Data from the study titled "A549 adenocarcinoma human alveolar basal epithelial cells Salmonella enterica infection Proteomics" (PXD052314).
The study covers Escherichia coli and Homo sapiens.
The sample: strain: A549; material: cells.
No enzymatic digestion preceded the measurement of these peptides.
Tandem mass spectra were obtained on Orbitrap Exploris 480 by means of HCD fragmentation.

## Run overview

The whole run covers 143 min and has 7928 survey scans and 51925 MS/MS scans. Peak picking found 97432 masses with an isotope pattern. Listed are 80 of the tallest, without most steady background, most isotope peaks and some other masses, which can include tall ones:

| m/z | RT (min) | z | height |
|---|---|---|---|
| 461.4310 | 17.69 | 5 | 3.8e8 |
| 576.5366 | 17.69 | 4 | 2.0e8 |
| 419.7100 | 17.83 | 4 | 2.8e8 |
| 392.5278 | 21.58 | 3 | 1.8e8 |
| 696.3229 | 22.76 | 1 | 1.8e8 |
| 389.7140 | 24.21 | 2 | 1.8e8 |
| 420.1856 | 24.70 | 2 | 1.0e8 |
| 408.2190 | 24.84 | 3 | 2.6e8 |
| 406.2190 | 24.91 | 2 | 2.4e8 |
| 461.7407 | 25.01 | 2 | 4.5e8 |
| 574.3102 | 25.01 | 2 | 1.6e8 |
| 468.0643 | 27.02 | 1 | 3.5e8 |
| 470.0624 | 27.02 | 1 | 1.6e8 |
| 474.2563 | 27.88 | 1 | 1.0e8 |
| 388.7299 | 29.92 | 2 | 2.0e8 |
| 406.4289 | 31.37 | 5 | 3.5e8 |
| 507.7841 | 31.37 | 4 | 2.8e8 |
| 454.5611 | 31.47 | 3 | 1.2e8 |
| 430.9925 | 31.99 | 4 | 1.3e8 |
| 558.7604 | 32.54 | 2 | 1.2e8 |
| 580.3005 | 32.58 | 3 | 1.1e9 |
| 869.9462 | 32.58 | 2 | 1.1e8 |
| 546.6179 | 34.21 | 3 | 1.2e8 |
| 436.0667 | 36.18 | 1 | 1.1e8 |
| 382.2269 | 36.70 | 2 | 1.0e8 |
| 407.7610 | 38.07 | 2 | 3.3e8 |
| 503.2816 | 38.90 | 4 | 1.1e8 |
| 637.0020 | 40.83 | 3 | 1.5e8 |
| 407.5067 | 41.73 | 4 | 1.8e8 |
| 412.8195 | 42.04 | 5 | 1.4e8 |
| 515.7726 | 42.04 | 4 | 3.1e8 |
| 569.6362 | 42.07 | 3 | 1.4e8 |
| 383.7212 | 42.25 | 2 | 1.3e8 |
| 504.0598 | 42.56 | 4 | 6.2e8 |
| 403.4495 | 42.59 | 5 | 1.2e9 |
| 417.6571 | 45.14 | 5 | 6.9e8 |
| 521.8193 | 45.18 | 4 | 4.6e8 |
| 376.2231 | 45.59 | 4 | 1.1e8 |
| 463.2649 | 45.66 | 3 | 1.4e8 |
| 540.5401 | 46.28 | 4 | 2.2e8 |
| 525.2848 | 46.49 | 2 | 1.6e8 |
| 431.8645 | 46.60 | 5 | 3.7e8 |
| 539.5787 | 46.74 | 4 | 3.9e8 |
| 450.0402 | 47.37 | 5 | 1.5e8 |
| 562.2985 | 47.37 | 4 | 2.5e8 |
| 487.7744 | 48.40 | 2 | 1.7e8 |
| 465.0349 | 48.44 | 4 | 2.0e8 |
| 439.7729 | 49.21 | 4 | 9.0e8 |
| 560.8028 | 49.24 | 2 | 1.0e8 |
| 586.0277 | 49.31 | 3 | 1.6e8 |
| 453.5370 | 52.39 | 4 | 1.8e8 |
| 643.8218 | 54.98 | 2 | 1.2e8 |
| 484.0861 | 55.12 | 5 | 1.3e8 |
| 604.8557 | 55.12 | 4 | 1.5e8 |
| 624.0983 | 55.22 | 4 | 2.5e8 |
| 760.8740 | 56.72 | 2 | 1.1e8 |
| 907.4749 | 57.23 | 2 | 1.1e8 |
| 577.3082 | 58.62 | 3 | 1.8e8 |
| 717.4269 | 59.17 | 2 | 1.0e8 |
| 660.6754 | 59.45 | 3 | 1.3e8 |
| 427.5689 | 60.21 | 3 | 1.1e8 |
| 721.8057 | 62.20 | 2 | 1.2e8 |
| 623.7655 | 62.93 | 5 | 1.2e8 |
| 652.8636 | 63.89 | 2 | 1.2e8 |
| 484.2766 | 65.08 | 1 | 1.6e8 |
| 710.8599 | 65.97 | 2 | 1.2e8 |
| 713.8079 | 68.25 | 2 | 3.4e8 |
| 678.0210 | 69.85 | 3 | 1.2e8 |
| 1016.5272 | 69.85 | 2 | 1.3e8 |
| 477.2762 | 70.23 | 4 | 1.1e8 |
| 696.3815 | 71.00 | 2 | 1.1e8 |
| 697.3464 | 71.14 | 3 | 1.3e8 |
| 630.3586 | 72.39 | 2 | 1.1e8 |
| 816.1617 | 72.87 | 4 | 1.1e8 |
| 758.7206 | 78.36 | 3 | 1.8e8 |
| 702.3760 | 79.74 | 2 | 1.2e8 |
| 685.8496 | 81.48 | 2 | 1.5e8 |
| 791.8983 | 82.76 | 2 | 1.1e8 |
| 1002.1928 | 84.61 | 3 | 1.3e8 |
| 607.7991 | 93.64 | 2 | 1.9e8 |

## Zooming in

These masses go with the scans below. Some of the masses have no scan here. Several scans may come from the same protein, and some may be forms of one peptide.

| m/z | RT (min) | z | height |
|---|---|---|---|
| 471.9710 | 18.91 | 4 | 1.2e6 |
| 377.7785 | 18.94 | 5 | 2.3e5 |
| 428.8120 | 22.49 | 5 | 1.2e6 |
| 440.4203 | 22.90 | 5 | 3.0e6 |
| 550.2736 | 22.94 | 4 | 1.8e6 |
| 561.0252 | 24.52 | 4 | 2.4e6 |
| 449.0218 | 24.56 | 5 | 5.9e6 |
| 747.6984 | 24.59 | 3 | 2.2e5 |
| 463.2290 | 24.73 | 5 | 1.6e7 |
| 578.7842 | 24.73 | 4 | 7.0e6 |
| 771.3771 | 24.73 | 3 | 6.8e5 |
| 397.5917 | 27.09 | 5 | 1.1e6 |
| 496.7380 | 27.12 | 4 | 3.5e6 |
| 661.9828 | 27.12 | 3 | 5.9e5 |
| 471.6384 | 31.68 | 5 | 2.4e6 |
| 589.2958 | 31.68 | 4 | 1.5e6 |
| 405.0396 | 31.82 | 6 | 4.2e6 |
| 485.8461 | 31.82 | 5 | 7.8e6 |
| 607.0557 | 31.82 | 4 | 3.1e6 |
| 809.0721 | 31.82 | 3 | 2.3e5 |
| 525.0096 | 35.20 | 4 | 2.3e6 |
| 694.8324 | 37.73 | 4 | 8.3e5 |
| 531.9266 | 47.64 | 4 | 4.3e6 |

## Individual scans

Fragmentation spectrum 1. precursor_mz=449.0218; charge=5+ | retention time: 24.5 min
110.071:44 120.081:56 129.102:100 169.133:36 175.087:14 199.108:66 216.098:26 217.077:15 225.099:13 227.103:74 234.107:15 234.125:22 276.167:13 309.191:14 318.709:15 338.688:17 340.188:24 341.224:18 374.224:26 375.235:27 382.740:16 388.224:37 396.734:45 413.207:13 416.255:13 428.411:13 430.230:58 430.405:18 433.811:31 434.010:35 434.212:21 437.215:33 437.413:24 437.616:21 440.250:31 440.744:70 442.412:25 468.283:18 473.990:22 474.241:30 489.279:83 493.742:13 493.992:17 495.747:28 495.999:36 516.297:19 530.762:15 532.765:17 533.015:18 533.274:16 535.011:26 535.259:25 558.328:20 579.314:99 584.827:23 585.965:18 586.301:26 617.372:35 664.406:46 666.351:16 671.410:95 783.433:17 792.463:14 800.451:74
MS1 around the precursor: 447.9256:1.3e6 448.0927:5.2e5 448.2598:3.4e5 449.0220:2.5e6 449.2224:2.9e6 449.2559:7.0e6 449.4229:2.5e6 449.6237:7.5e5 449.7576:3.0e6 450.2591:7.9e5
Fragment annotation: y4+ 489.279 | immonium F 120.081 | immonium H 110.071 | y5+ 617.372 | y3+ 375.235 | y15+++ iso1 586.301 | y10++ 584.827 | a2+ 234.125 | y9++ 516.297 | y15+++ 585.965 | y13+++ 533.274 | y11++ 666.351 | y5++ 309.191 | y7++ 416.255 | y2+ 276.167
Best match: NFSHGTHEYHAETIKNVRT
P(correct): 0.99
Runners-up: none close
Likely interfering peptide: PELKPVQS, charge 2, m/z 449.26; its peaks: b2+ 227.103 | y2+ 234.107 | b3+ 340.188 | y4+ 430.230 | b4+ 468.283 | y5+ 558.328 | b6+ 664.406 | y6+ 671.410 | b7+ 792.463 | y7+ 800.451

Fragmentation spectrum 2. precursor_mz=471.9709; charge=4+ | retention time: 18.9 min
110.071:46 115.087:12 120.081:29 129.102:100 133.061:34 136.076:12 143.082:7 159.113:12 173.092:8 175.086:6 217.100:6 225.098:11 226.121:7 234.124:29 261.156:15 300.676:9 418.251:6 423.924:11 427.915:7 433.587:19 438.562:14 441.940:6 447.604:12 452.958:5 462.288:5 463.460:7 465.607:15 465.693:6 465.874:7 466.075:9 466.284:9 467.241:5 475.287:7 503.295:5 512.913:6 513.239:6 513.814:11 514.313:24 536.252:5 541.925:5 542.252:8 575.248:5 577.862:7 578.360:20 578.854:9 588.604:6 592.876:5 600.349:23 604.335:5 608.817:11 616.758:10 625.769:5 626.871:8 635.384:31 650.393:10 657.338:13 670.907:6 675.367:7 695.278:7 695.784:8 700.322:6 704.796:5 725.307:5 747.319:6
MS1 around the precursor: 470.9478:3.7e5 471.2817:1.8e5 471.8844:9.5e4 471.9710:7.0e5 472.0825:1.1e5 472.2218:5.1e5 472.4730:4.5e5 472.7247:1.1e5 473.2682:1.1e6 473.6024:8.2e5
Fragment annotation: immonium H 110.071 | y1+ 133.061 | a2+ 234.124 | immonium F 120.081 | y2+ 261.156 | immonium Y 136.076 | y6+ 675.367 | y4+ 475.287 | y13+++ 512.913 | b13-H2O++ 747.319 | y5+ 604.335 | y14+++ 541.925
Best match: NFSHGTHEYHAETIKN
P(correct): 0.99
Runners-up: none close

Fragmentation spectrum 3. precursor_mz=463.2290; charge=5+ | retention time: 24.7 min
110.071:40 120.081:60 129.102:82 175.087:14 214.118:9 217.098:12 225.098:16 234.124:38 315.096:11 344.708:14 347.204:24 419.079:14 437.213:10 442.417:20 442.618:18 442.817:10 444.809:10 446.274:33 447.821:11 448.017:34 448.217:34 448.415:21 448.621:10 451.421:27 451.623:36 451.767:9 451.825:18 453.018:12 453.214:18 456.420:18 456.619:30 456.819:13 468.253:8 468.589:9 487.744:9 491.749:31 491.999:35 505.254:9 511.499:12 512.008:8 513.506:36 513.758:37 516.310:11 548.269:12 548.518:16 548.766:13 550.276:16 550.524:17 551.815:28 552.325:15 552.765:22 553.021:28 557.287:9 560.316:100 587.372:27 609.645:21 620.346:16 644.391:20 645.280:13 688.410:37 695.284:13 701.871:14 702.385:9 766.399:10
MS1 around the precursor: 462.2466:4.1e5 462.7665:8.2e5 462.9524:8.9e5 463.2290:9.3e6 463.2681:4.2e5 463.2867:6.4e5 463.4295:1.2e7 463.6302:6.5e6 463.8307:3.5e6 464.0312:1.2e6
Compared with scan 1, this peptide measures about 71.04 Da heavier. Moved by the same mass, divided by the ion's charge: scan 1's y2+ to 347.204 (y3+ here), y3+ to 446.274 (y4+ here), y4+ to 560.316 (y5+ here), y5+ to 688.410 (y6+ here), y5++ to 344.708 (y6++ here).
Fragment annotation: y5+ 560.316 | immonium F 120.081 | immonium H 110.071 | a2+ 234.124 | y6+ 688.410 | y4+ 446.274 | y10++ 551.815 | y3+ 347.204 | y16+++ 609.645 | y11++ 620.346 | y12++ 701.871 | y6++ 344.708 | y13++ 766.399 | y12+++ iso1 468.589 | y12+++ 468.253
Best match: NFSHGTHEYHAETIKNVRTA
P(correct): 0.99
Runners-up: none close

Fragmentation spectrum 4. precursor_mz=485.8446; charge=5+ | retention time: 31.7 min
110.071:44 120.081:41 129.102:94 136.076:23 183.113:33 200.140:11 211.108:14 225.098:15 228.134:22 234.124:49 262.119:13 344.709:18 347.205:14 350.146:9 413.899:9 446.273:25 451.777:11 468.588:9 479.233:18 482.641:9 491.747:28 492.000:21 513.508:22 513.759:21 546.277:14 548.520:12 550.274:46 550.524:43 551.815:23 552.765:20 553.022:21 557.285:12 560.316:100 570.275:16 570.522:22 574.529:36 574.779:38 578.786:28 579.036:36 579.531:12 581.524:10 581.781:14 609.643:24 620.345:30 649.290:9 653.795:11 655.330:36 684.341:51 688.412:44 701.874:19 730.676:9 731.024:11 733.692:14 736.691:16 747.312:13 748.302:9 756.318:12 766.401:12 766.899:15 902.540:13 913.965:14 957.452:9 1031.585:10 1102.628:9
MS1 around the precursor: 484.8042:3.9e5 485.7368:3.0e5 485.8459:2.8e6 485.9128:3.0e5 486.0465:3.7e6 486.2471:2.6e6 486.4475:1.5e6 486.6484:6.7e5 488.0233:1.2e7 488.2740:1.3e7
Relative to scan 3, the neutral mass is about 113.08 Da heavier. The peaks in common include that scan's y5+, y6+, y6++, y10++, y11++, y12++, y13++ and y16+++.
Fragment annotation: y5+ 560.316 | y18+++ 684.341 | internal NF-CO 234.124 | immonium H 110.071 | y6+ 688.412 | immonium F 120.081 | y17+++ 655.330 | y11++ 620.345 | y4+ 446.273 | y16+++ 609.643 | immonium Y 136.076 | y10++ 551.815 | b2+ 228.134 | y12++ 701.874 | y6++ 344.709 | internal SH 225.098 | y13++ iso1 766.899 | b2-NH3+ 211.108 | y3+ 347.205 | y16++ 913.965 | internal NF 262.119 | y8+ 902.540 | y13++ 766.401 | a2+ 200.140 | y8++ 451.777 | y9+ 1031.585 | y10+ 1102.628 | y11+++ 413.899
Best match: LNFSHGTHEYHAETIKNVRTA
P(correct): 0.99
Runners-up: none close

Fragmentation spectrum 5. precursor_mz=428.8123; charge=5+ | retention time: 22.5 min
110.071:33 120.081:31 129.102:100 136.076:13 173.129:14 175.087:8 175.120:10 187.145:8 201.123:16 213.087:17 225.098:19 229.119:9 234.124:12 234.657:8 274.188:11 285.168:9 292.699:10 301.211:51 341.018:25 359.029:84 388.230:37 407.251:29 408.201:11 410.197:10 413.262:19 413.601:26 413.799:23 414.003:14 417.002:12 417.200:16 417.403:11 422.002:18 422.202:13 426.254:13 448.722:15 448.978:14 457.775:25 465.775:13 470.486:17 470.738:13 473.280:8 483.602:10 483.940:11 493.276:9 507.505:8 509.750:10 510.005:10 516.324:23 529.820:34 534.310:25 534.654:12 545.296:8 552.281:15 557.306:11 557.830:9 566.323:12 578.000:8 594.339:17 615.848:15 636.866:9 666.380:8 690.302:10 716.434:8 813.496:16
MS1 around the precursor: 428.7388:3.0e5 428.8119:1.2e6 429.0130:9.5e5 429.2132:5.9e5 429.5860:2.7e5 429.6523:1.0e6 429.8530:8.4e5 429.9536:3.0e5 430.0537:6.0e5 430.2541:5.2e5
Against scan 1, the neutral mass is about 101.05 Da lighter. Moved by the same mass, divided by the ion's charge: scan 1's y2+ to 175.120 (y1+ here), y3+ to 274.188 (y2+ here), y4+ to 388.230 (y3+ here), y5+ to 516.324 (y4+ here), y9++ to 465.775 (y8++ here).
Fragment annotation: y3+ 388.230 | immonium H 110.071 | immonium F 120.081 | y9++ 534.310 | y4+ 516.324 | y14+++ 552.281 | immonium Y 136.076 | y8++ 465.775 | a2+ 234.124 | y2+ 274.188 | y1+ 175.120
Best match: NFSHGTHEYHAETIKNVR
P(correct): 0.90
Runners-up: none close

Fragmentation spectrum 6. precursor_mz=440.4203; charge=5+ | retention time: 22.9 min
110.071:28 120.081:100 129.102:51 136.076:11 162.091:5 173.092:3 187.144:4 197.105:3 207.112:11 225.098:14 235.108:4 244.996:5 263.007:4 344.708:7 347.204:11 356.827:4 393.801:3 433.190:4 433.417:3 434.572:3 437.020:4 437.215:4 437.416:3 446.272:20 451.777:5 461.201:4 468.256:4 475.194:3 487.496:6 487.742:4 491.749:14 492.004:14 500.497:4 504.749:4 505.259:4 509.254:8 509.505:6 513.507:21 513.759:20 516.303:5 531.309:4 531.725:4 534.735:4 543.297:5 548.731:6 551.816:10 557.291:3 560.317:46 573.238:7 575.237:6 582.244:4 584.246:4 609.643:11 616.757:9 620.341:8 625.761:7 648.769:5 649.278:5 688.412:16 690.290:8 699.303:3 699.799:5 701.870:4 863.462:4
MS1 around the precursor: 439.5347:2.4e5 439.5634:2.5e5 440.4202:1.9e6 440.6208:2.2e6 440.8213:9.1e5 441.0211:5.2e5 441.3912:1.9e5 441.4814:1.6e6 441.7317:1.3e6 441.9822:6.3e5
Relative to scan 3, this peptide measures about 114.04 Da lighter. Recurring here: that scan's y5+, y6+, y6++, y10++, y11++, y12++, y12+++ and y16+++.
Fragment annotation: immonium F 120.081 | y5+ 560.317 | immonium H 110.071 | y4+ 446.272 | y6+ 688.412 | internal SH 225.098 | y3+ 347.204 | y16+++ 609.643 | a2+ 207.112 | immonium Y 136.076 | y10++ 551.816 | y11++ 620.341 | b12-H2O++ 690.290 | y6++ 344.708 | b9++ 548.731 | b10-H2O++ 575.237 | b6-H2O+ 649.278 | y9++ 516.303 | y8++ 451.777 | b11++ 648.769 | y5-NH3+ 543.297 | b12++ iso1 699.799 | y12++ 701.870 | y12+++ 468.256 | b10++ 584.246 | b2+ 235.108 | precursor-NH3^5 437.020 | b12++ 699.303 | internal SH-CO 197.105 | y2-H2O+ 173.092
Best match: FSHGTHEYHAETIKNVRTA
P(correct): 0.99
Runners-up: none close

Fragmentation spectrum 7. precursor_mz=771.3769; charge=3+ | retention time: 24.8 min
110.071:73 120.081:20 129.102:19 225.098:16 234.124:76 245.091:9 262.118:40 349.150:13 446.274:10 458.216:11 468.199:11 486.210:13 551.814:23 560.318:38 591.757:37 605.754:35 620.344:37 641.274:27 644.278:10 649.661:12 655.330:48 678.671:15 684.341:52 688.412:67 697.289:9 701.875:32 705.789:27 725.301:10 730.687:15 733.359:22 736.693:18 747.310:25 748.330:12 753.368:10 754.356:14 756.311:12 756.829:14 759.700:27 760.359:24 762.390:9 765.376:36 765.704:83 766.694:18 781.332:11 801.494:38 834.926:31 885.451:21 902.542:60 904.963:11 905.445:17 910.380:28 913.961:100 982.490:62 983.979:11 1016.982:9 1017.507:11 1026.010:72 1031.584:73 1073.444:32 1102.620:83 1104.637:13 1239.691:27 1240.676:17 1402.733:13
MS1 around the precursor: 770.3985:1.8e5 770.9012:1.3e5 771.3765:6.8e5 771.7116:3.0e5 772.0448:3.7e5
Same neutral mass as scan 3, at another charge and at about the same time. Shared peaks include that scan's y4+, y5+, y6+, y10++, y11++ and y12++.
Fragment annotation: y16++ 913.961 | y10+ 1102.620 | precursor-NH3+++ 765.704 | a2+ 234.124 | y9+ 1031.584 | immonium H 110.071 | y18++ 1026.010 | y6+ 688.412 | y17++ 982.490 | y8+ 902.542 | y18+++ 684.341 | y17+++ 655.330 | b2+ 262.118 | y5+ 560.318 | y7+ 801.494 | y11++ 620.344 | precursor-H2O+++ 765.376 | b10++ 605.754 | y12++ 701.875 | b9+ 1073.444 | y14++ 834.926 | b8+ 910.380 | b11++ 641.274 | y11+ 1239.691 | b12++ 705.789 | b13-H2O++ 747.310 | y10++ 551.814 | y19+++ 733.359 | y15++ 885.451 | immonium F 120.081 | y16-NH3++ 905.445 | internal SH 225.098 | b4+ 486.210 | y12+ 1402.733 | b3+ 349.150 | y16-H2O++ 904.963 | a4+ 458.216 | b4-H2O+ 468.199 | b7+ 781.332 | b6+ 644.278 | y4+ 446.274 | b2-NH3+ 245.091
Best match: NFSHGTHEYHAETIKNVRTA
P(correct): 0.99
Runners-up: none close

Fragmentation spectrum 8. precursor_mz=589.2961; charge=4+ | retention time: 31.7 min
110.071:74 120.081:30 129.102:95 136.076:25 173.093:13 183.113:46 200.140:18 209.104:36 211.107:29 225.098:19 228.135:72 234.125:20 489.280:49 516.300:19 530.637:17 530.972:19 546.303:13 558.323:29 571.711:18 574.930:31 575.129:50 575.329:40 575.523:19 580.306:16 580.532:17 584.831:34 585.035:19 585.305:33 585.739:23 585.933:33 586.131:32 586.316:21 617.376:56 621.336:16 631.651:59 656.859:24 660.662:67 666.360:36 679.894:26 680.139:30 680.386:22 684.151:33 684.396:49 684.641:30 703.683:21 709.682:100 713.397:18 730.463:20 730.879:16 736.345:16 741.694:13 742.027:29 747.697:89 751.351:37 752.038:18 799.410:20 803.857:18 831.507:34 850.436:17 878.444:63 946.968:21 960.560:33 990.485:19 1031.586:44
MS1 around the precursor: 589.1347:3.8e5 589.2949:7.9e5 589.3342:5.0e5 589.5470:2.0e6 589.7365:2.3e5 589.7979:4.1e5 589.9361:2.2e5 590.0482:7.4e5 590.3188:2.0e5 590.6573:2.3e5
Relative to scan 4, the neutral mass is about 71.03 Da lighter. Recurring here: scan 4's b2+. Moved by the same mass: that scan's y5+ to 489.280 (y4+ here), y6+ to 617.376 (y5+ here), y8+ to 831.507 (y7+ here), y9+ to 960.560 (y8+ here), y10+ to 1031.586 (y9+ here).
Fragment annotation: y18+++ 709.682 | y19+++ 747.697 | immonium H 110.071 | b2+ 228.135 | b17+++ 660.662 | y15++ 878.444 | y16+++ 631.651 | y5+ 617.376 | y4+ 489.280 | y9+ 1031.586 | internal HA 209.104 | y11++ 666.360 | y10++ 584.831 | y7+ 831.507 | y8+ 960.560 | immonium F 120.081 | b2-NH3+ 211.107 | immonium Y 136.076 | y16++ 946.968 | y13++ 799.410 | y6+ 730.463 | internal SH 225.098 | y9++ 516.300 | b17++ 990.485 | precursor-NH3++++ 585.035 | b14-H2O++ 803.857 | a2+ 200.140 | y12++ 730.879
Best match: LNFSHGTHEYHAETIKNVRT
P(correct): 0.99
Runners-up: none close

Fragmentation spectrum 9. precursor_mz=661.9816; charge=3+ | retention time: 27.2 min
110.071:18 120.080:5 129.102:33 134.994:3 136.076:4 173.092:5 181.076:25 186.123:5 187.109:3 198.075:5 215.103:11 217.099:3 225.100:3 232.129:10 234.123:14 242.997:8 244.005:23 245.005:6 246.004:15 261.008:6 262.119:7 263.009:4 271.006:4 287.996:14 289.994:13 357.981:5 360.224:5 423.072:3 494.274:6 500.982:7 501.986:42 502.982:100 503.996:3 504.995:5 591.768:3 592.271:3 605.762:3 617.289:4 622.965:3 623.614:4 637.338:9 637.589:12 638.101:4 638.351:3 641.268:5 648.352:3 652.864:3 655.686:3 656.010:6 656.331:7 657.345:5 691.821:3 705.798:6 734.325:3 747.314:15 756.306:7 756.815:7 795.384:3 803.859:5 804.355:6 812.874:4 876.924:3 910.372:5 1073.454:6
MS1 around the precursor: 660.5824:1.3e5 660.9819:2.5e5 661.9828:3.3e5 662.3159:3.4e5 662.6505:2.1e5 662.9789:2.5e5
Relative to scan 7, this peptide measures about 328.19 Da lighter. Recurring here: scan 7's b2+, b8+, b9+, b10++, b11++ and b12++. Moved by the same mass: that scan's y5+ to 232.129 (y2+ here), y6+ to 360.224 (y3+ here).
Fragment annotation: immonium H 110.071 | b13-H2O++ 747.314 | a2+ 234.123 | y2-NH3+ 215.103 | y2+ 232.129 | b13++ 756.306 | b2+ 262.119 | b9+ 1073.454 | b12++ 705.798 | b14-NH3++ 804.355 | immonium F 120.080 | y3+ 360.224 | b14-H2O++ 803.859 | b11++ 641.268 | b8+ 910.372 | b14++ 812.874 | immonium Y 136.076 | b15++ 876.924 | b10++ 605.762
Best match: NFSHGTHEYHAETIKNV
P(correct): 0.99
Runners-up: none close

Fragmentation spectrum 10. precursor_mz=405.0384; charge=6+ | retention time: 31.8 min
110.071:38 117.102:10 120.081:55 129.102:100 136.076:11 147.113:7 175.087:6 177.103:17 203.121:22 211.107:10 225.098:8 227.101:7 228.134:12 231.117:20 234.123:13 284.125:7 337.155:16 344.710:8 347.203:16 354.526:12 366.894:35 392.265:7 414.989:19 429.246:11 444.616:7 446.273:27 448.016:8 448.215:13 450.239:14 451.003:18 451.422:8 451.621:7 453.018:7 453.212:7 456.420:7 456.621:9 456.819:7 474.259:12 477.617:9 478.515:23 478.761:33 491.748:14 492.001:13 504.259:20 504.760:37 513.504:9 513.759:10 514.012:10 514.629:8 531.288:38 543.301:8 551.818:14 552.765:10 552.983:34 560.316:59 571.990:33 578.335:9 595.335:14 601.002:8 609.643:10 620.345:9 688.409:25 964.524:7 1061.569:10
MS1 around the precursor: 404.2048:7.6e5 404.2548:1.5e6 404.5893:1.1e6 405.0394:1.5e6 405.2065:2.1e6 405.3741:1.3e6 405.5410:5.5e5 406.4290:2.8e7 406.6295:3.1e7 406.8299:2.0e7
The same neutral mass as scan 4, in a different charge state and at about the same time. Shared peaks include that scan's y3+, y4+, y5+, y6+, y6++, y10++, y11++ and y16+++.
Fragment annotation: y5+ 560.316 | immonium F 120.081 | immonium H 110.071 | y4+ 446.273 | y6+ 688.409 | y3+ 347.203 | y10++ 551.818 | b2+ 228.134 | immonium Y 136.076 | y4-NH3+ 429.246 | b2-NH3+ 211.107 | y16+++ 609.643 | y11++ 620.345 | y10-NH3++ 543.301 | y6++ 344.710
Best match: LNFSHGTHEYHAETIKNVRTA
P(correct): 0.90
Runners-up: none close

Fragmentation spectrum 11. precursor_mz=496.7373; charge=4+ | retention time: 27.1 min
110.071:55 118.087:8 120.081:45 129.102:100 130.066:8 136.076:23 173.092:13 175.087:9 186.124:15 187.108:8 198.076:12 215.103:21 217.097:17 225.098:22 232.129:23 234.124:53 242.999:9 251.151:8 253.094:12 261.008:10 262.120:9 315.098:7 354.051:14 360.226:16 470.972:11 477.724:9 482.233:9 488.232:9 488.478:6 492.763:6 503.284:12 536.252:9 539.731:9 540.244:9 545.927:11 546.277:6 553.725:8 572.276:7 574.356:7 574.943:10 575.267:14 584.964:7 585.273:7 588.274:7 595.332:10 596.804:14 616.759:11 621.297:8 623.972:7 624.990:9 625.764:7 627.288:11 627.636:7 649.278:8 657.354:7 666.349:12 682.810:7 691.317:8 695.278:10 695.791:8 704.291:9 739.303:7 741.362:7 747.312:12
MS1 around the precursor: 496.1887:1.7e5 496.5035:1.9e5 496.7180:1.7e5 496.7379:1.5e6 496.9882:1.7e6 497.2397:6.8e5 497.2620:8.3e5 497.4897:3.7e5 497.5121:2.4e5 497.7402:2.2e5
The same neutral mass as scan 9, in a different charge state and at about the same time. Shared peaks include scan 9's b2+, y2+ and y3+.
Fragment annotation: immonium H 110.071 | a2+ 234.124 | immonium F 120.081 | immonium Y 136.076 | y2+ 232.129 | y2-NH3+ 215.103 | y3+ 360.226 | b13-H2O++ 747.312 | y14+++ 545.927 | y15+++ 574.943 | b2+ 262.120 | y1+ 118.087 | y5+ 574.356 | y16+++ 623.972 | y13-NH3++ 741.362
Best match: NFSHGTHEYHAETIKNV
P(correct): 0.90
Runners-up: none close

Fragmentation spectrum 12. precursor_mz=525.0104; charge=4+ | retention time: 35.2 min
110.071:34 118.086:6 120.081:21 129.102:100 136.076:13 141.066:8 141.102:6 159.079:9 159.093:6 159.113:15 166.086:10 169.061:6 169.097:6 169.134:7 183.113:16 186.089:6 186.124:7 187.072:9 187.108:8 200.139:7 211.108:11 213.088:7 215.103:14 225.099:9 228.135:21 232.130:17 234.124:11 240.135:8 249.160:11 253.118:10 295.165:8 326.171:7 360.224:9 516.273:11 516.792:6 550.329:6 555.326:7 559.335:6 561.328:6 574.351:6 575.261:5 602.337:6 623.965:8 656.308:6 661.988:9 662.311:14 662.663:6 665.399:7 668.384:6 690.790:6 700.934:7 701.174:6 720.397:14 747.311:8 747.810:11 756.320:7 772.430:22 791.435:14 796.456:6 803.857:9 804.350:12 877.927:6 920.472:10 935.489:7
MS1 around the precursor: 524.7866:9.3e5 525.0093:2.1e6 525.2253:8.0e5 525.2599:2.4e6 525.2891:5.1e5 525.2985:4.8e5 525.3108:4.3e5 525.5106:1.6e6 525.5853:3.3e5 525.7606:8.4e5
Relative to scan 11, the neutral mass is about 113.09 Da heavier. Recurring here: scan 11's y1+, y2+, y3+, y5+ and y16+++.
Fragment annotation: immonium H 110.071 | b2+ 228.135 | immonium F 120.081 | y2+ 232.130 | y11-NH3++ 662.311 | y2-NH3+ 215.103 | immonium Y 136.076 | b14-NH3++ 804.350 | b2-NH3+ 211.108 | y3+ 360.224 | y17+++ 661.988 | b14-H2O++ 803.857 | y16+++ 623.965 | a2+ 200.139 | y1+ 118.086 | y5+ 574.351 | b6+ 656.308
Best match: LNFSHGTHEYHAETIKNV
P(correct): 0.90
Runners-up: none close
Likely interfering peptide: KEAPKELSF, charge 2, m/z 524.79; its peaks: y1+ 166.086 | y2+ 253.118 | y6+ 720.397 | y7+ 791.435 | b7+ 796.456 | y8+ 920.472

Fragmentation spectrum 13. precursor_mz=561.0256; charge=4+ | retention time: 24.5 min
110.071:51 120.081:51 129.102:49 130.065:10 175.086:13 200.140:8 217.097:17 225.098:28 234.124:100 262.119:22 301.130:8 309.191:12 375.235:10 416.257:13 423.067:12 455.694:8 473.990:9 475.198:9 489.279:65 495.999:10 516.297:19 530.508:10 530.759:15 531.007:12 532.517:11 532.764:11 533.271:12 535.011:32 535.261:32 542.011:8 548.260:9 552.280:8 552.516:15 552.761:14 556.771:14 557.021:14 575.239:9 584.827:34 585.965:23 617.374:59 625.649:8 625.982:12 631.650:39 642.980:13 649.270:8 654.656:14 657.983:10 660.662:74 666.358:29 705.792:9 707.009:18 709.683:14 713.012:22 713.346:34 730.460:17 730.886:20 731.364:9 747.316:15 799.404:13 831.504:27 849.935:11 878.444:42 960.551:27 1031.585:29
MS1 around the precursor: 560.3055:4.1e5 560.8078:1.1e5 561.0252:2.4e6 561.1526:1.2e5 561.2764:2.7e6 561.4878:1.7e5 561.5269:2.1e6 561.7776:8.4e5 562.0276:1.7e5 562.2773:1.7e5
The same neutral mass as scan 1, at another charge and at about the same time. Recurring here: scan 1's y5+, y5++, y7++, y9++, y10++, y11++, y13+++ and y15+++.
Fragment annotation: a2+ 234.124 | y17+++ 660.662 | y4+ 489.279 | y5+ 617.374 | immonium F 120.081 | immonium H 110.071 | y15++ 878.444 | y16+++ 631.650 | y10++ 584.827 | y9+ 1031.585 | y11++ 666.358 | internal SH 225.098 | y8+ 960.551 | y7+ 831.504 | y15+++ 585.965 | b2+ 262.119 | y12++ 730.886 | y9++ 516.297 | y6+ 730.460 | b13-H2O++ 747.316 | precursor-NH3++++ iso1 557.021 | precursor-NH3++++ 556.771 | y18+++ 709.683 | y7++ 416.257 | y13++ 799.404 | y5++ 309.191 | y13+++ 533.271 | y18++++ 532.517 | y18++++ iso1 532.764 | y14++ 849.935 | y3+ 375.235 | b12++ 705.792 | y16++++ 473.990 | internal YH 301.130 | b8++ 455.694
Best match: NFSHGTHEYHAETIKNVRT
P(correct): 0.99
Runners-up: none close

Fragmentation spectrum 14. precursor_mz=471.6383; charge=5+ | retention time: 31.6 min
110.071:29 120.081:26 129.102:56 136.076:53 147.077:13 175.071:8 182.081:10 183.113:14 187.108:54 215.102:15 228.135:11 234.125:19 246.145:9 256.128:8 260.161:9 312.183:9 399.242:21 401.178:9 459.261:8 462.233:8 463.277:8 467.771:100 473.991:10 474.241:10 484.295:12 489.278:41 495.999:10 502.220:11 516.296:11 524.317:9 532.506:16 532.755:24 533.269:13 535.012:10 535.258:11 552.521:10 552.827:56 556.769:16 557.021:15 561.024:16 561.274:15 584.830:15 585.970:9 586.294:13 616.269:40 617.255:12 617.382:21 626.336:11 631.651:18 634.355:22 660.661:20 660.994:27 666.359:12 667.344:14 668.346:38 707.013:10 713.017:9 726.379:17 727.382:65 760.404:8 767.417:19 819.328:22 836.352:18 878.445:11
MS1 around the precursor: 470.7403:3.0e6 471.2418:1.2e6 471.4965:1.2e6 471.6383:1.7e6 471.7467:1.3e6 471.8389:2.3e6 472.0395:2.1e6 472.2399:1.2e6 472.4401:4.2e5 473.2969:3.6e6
The same neutral mass as scan 8, in a different charge state and at about the same time. The peaks in common include that scan's b17+++, y4+, y5+, y9++, y10++, y11++, y15++ and y16+++.
Fragment annotation: immonium Y 136.076 | y4+ 489.278 | immonium H 110.071 | b17+++ iso1 660.994 | immonium F 120.081 | y5+ 617.382 | b17+++ 660.661 | y16+++ 631.651 | y10++ 584.830 | y13+++ 533.269 | y11++ 666.359 | y9++ 516.296 | b2+ 228.135 | y15++ 878.445 | y15+++ 585.970 | b4+ 462.233
Best match: LNFSHGTHEYHAETIKNVRT
P(correct): 0.99
Runners-up: none close

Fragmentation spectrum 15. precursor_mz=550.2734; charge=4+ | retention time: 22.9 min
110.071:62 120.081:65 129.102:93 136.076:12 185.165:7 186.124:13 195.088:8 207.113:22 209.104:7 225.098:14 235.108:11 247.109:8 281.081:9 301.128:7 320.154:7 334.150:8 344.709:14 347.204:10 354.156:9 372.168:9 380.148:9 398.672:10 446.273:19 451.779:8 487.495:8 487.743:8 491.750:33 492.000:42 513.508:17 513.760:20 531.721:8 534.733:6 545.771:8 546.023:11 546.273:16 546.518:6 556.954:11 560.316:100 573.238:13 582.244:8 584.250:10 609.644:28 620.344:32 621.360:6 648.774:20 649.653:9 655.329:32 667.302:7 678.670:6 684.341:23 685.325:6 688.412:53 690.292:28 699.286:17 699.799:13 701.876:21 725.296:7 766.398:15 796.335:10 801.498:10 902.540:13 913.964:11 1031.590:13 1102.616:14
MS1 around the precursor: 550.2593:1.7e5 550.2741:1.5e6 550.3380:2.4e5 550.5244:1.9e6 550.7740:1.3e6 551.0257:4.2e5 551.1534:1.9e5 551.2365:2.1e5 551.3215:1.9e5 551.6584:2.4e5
Same neutral mass as scan 6, at another charge and at about the same time. The peaks in common include that scan's y4+, y5+, y6+, y6++, y8++, y11++, y12++ and y16+++.
Fragment annotation: y5+ 560.316 | immonium F 120.081 | immonium H 110.071 | y6+ 688.412 | y17++++ iso1 492.000 | y17++++ 491.750 | y17+++ 655.329 | y11++ 620.344 | b12-H2O++ 690.292 | y16+++ 609.644 | y18+++ 684.341 | a2+ 207.113 | y12++ 701.876 | b11++ 648.774 | y18++++ iso1 513.760 | y4+ 446.273 | y18++++ 513.508 | precursor-NH3++++ iso1 546.273 | y13++ 766.398 | internal SH 225.098 | y6++ 344.709 | y10+ 1102.616 | y9+ 1031.590 | y8+ 902.540 | immonium Y 136.076 | b2+ 235.108 | y16++ 913.964 | precursor-NH3++++ 546.023 | y14+++ 556.954 | y3+ 347.204 | b7++ 398.672 | b7+ 796.335 | b10++ 584.250 | y7+ 801.498 | b3-H2O+ 354.156 | b3+ 372.168 | internal HG 195.088 | precursor-H2O++++ 545.771 | y8++ 451.779 | b6++ 334.150 | b6+ 667.302 | internal YH 301.128 | internal HA 209.104
Best match: FSHGTHEYHAETIKNVRTA
P(correct): 0.99
Runners-up: none close

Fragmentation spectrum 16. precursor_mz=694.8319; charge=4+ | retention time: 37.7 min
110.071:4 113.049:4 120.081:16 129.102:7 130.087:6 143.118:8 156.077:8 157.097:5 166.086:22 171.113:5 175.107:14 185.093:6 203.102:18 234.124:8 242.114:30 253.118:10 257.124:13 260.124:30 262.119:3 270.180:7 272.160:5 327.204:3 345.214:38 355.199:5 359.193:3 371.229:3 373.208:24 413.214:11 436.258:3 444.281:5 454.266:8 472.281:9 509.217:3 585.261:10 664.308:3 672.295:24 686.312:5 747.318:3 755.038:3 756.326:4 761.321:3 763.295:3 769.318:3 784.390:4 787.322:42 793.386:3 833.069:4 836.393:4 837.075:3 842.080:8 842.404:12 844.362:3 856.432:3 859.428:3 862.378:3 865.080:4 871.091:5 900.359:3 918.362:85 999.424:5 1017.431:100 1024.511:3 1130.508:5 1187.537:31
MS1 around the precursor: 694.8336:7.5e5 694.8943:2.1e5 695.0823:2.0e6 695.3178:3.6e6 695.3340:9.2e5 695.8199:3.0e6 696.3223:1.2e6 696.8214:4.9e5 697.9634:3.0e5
Fragment annotation: y1+ 166.086 | immonium F 120.081 | y2+ 253.118 | b22+++ 842.080 | a2+ 234.124 | b23+++ 871.091 | immonium H 110.071 | b13++ 756.326 | b13-H2O++ 747.318 | b2+ 262.119 | y7-H2O+ 793.386 | y9+ 1024.511
Best match: NFSHGTHEYHAETIKNVRTATESF
P(correct): 0.60
Runners-up: none close
Likely interfering peptide: TTGIVMDSGDGVTH, charge 2, m/z 695.32; its peaks: y1+ 156.077 | b2+ 203.102 | y2+ 257.124 | b3+ 260.124 | b4+ 373.208 | y4+ 413.214 | b5+ 472.281 | y7+ 672.295 | y8+ 787.322 | y9+ 918.362 | y10+ 1017.431 | y12+ 1187.537

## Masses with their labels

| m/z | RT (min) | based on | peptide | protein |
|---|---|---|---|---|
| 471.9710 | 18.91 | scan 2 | NFSHGTHEYHAETIKN | PKM |
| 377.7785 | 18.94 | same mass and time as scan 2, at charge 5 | NFSHGTHEYHAETIKN | PKM |
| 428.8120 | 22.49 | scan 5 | NFSHGTHEYHAETIKNVR | PKM |
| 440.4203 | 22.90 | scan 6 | FSHGTHEYHAETIKNVRTA | PKM |
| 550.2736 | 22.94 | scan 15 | FSHGTHEYHAETIKNVRTA | PKM |
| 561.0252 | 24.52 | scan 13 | NFSHGTHEYHAETIKNVRT | PKM |
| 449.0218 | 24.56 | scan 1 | NFSHGTHEYHAETIKNVRT | PKM |
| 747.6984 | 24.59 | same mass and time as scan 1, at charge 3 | NFSHGTHEYHAETIKNVRT | PKM |
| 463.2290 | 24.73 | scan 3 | NFSHGTHEYHAETIKNVRTA | PKM |
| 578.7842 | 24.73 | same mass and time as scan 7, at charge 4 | NFSHGTHEYHAETIKNVRTA | PKM |
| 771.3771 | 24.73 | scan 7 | NFSHGTHEYHAETIKNVRTA | PKM |
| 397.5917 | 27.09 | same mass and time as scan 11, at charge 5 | NFSHGTHEYHAETIKNV | PKM |
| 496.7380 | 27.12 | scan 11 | NFSHGTHEYHAETIKNV | PKM |
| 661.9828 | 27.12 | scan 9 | NFSHGTHEYHAETIKNV | PKM |
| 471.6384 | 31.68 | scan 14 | LNFSHGTHEYHAETIKNVRT | PKM |
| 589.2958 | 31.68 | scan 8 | LNFSHGTHEYHAETIKNVRT | PKM |
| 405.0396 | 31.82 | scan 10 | LNFSHGTHEYHAETIKNVRTA | PKM |
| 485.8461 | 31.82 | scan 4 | LNFSHGTHEYHAETIKNVRTA | PKM |
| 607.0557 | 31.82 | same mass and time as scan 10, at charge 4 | LNFSHGTHEYHAETIKNVRTA | PKM |
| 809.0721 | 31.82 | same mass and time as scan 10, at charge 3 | LNFSHGTHEYHAETIKNVRTA | PKM |
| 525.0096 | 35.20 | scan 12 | LNFSHGTHEYHAETIKNV | PKM |
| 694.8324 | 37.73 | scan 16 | NFSHGTHEYHAETIKNVRTATESF (uncertain) | PKM, if the peptide is right |
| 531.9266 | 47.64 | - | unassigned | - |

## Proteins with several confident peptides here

- Scans 1, 2, 3, 4, 5, 6, 7, 8, 9, 10, 11, 12, 13, 14 and 15: 9 peptides of Pyruvate kinase PKM (PKM, P14618). These scans cover residues 74-94 of its 531 residues. Scan 16 may belong here too.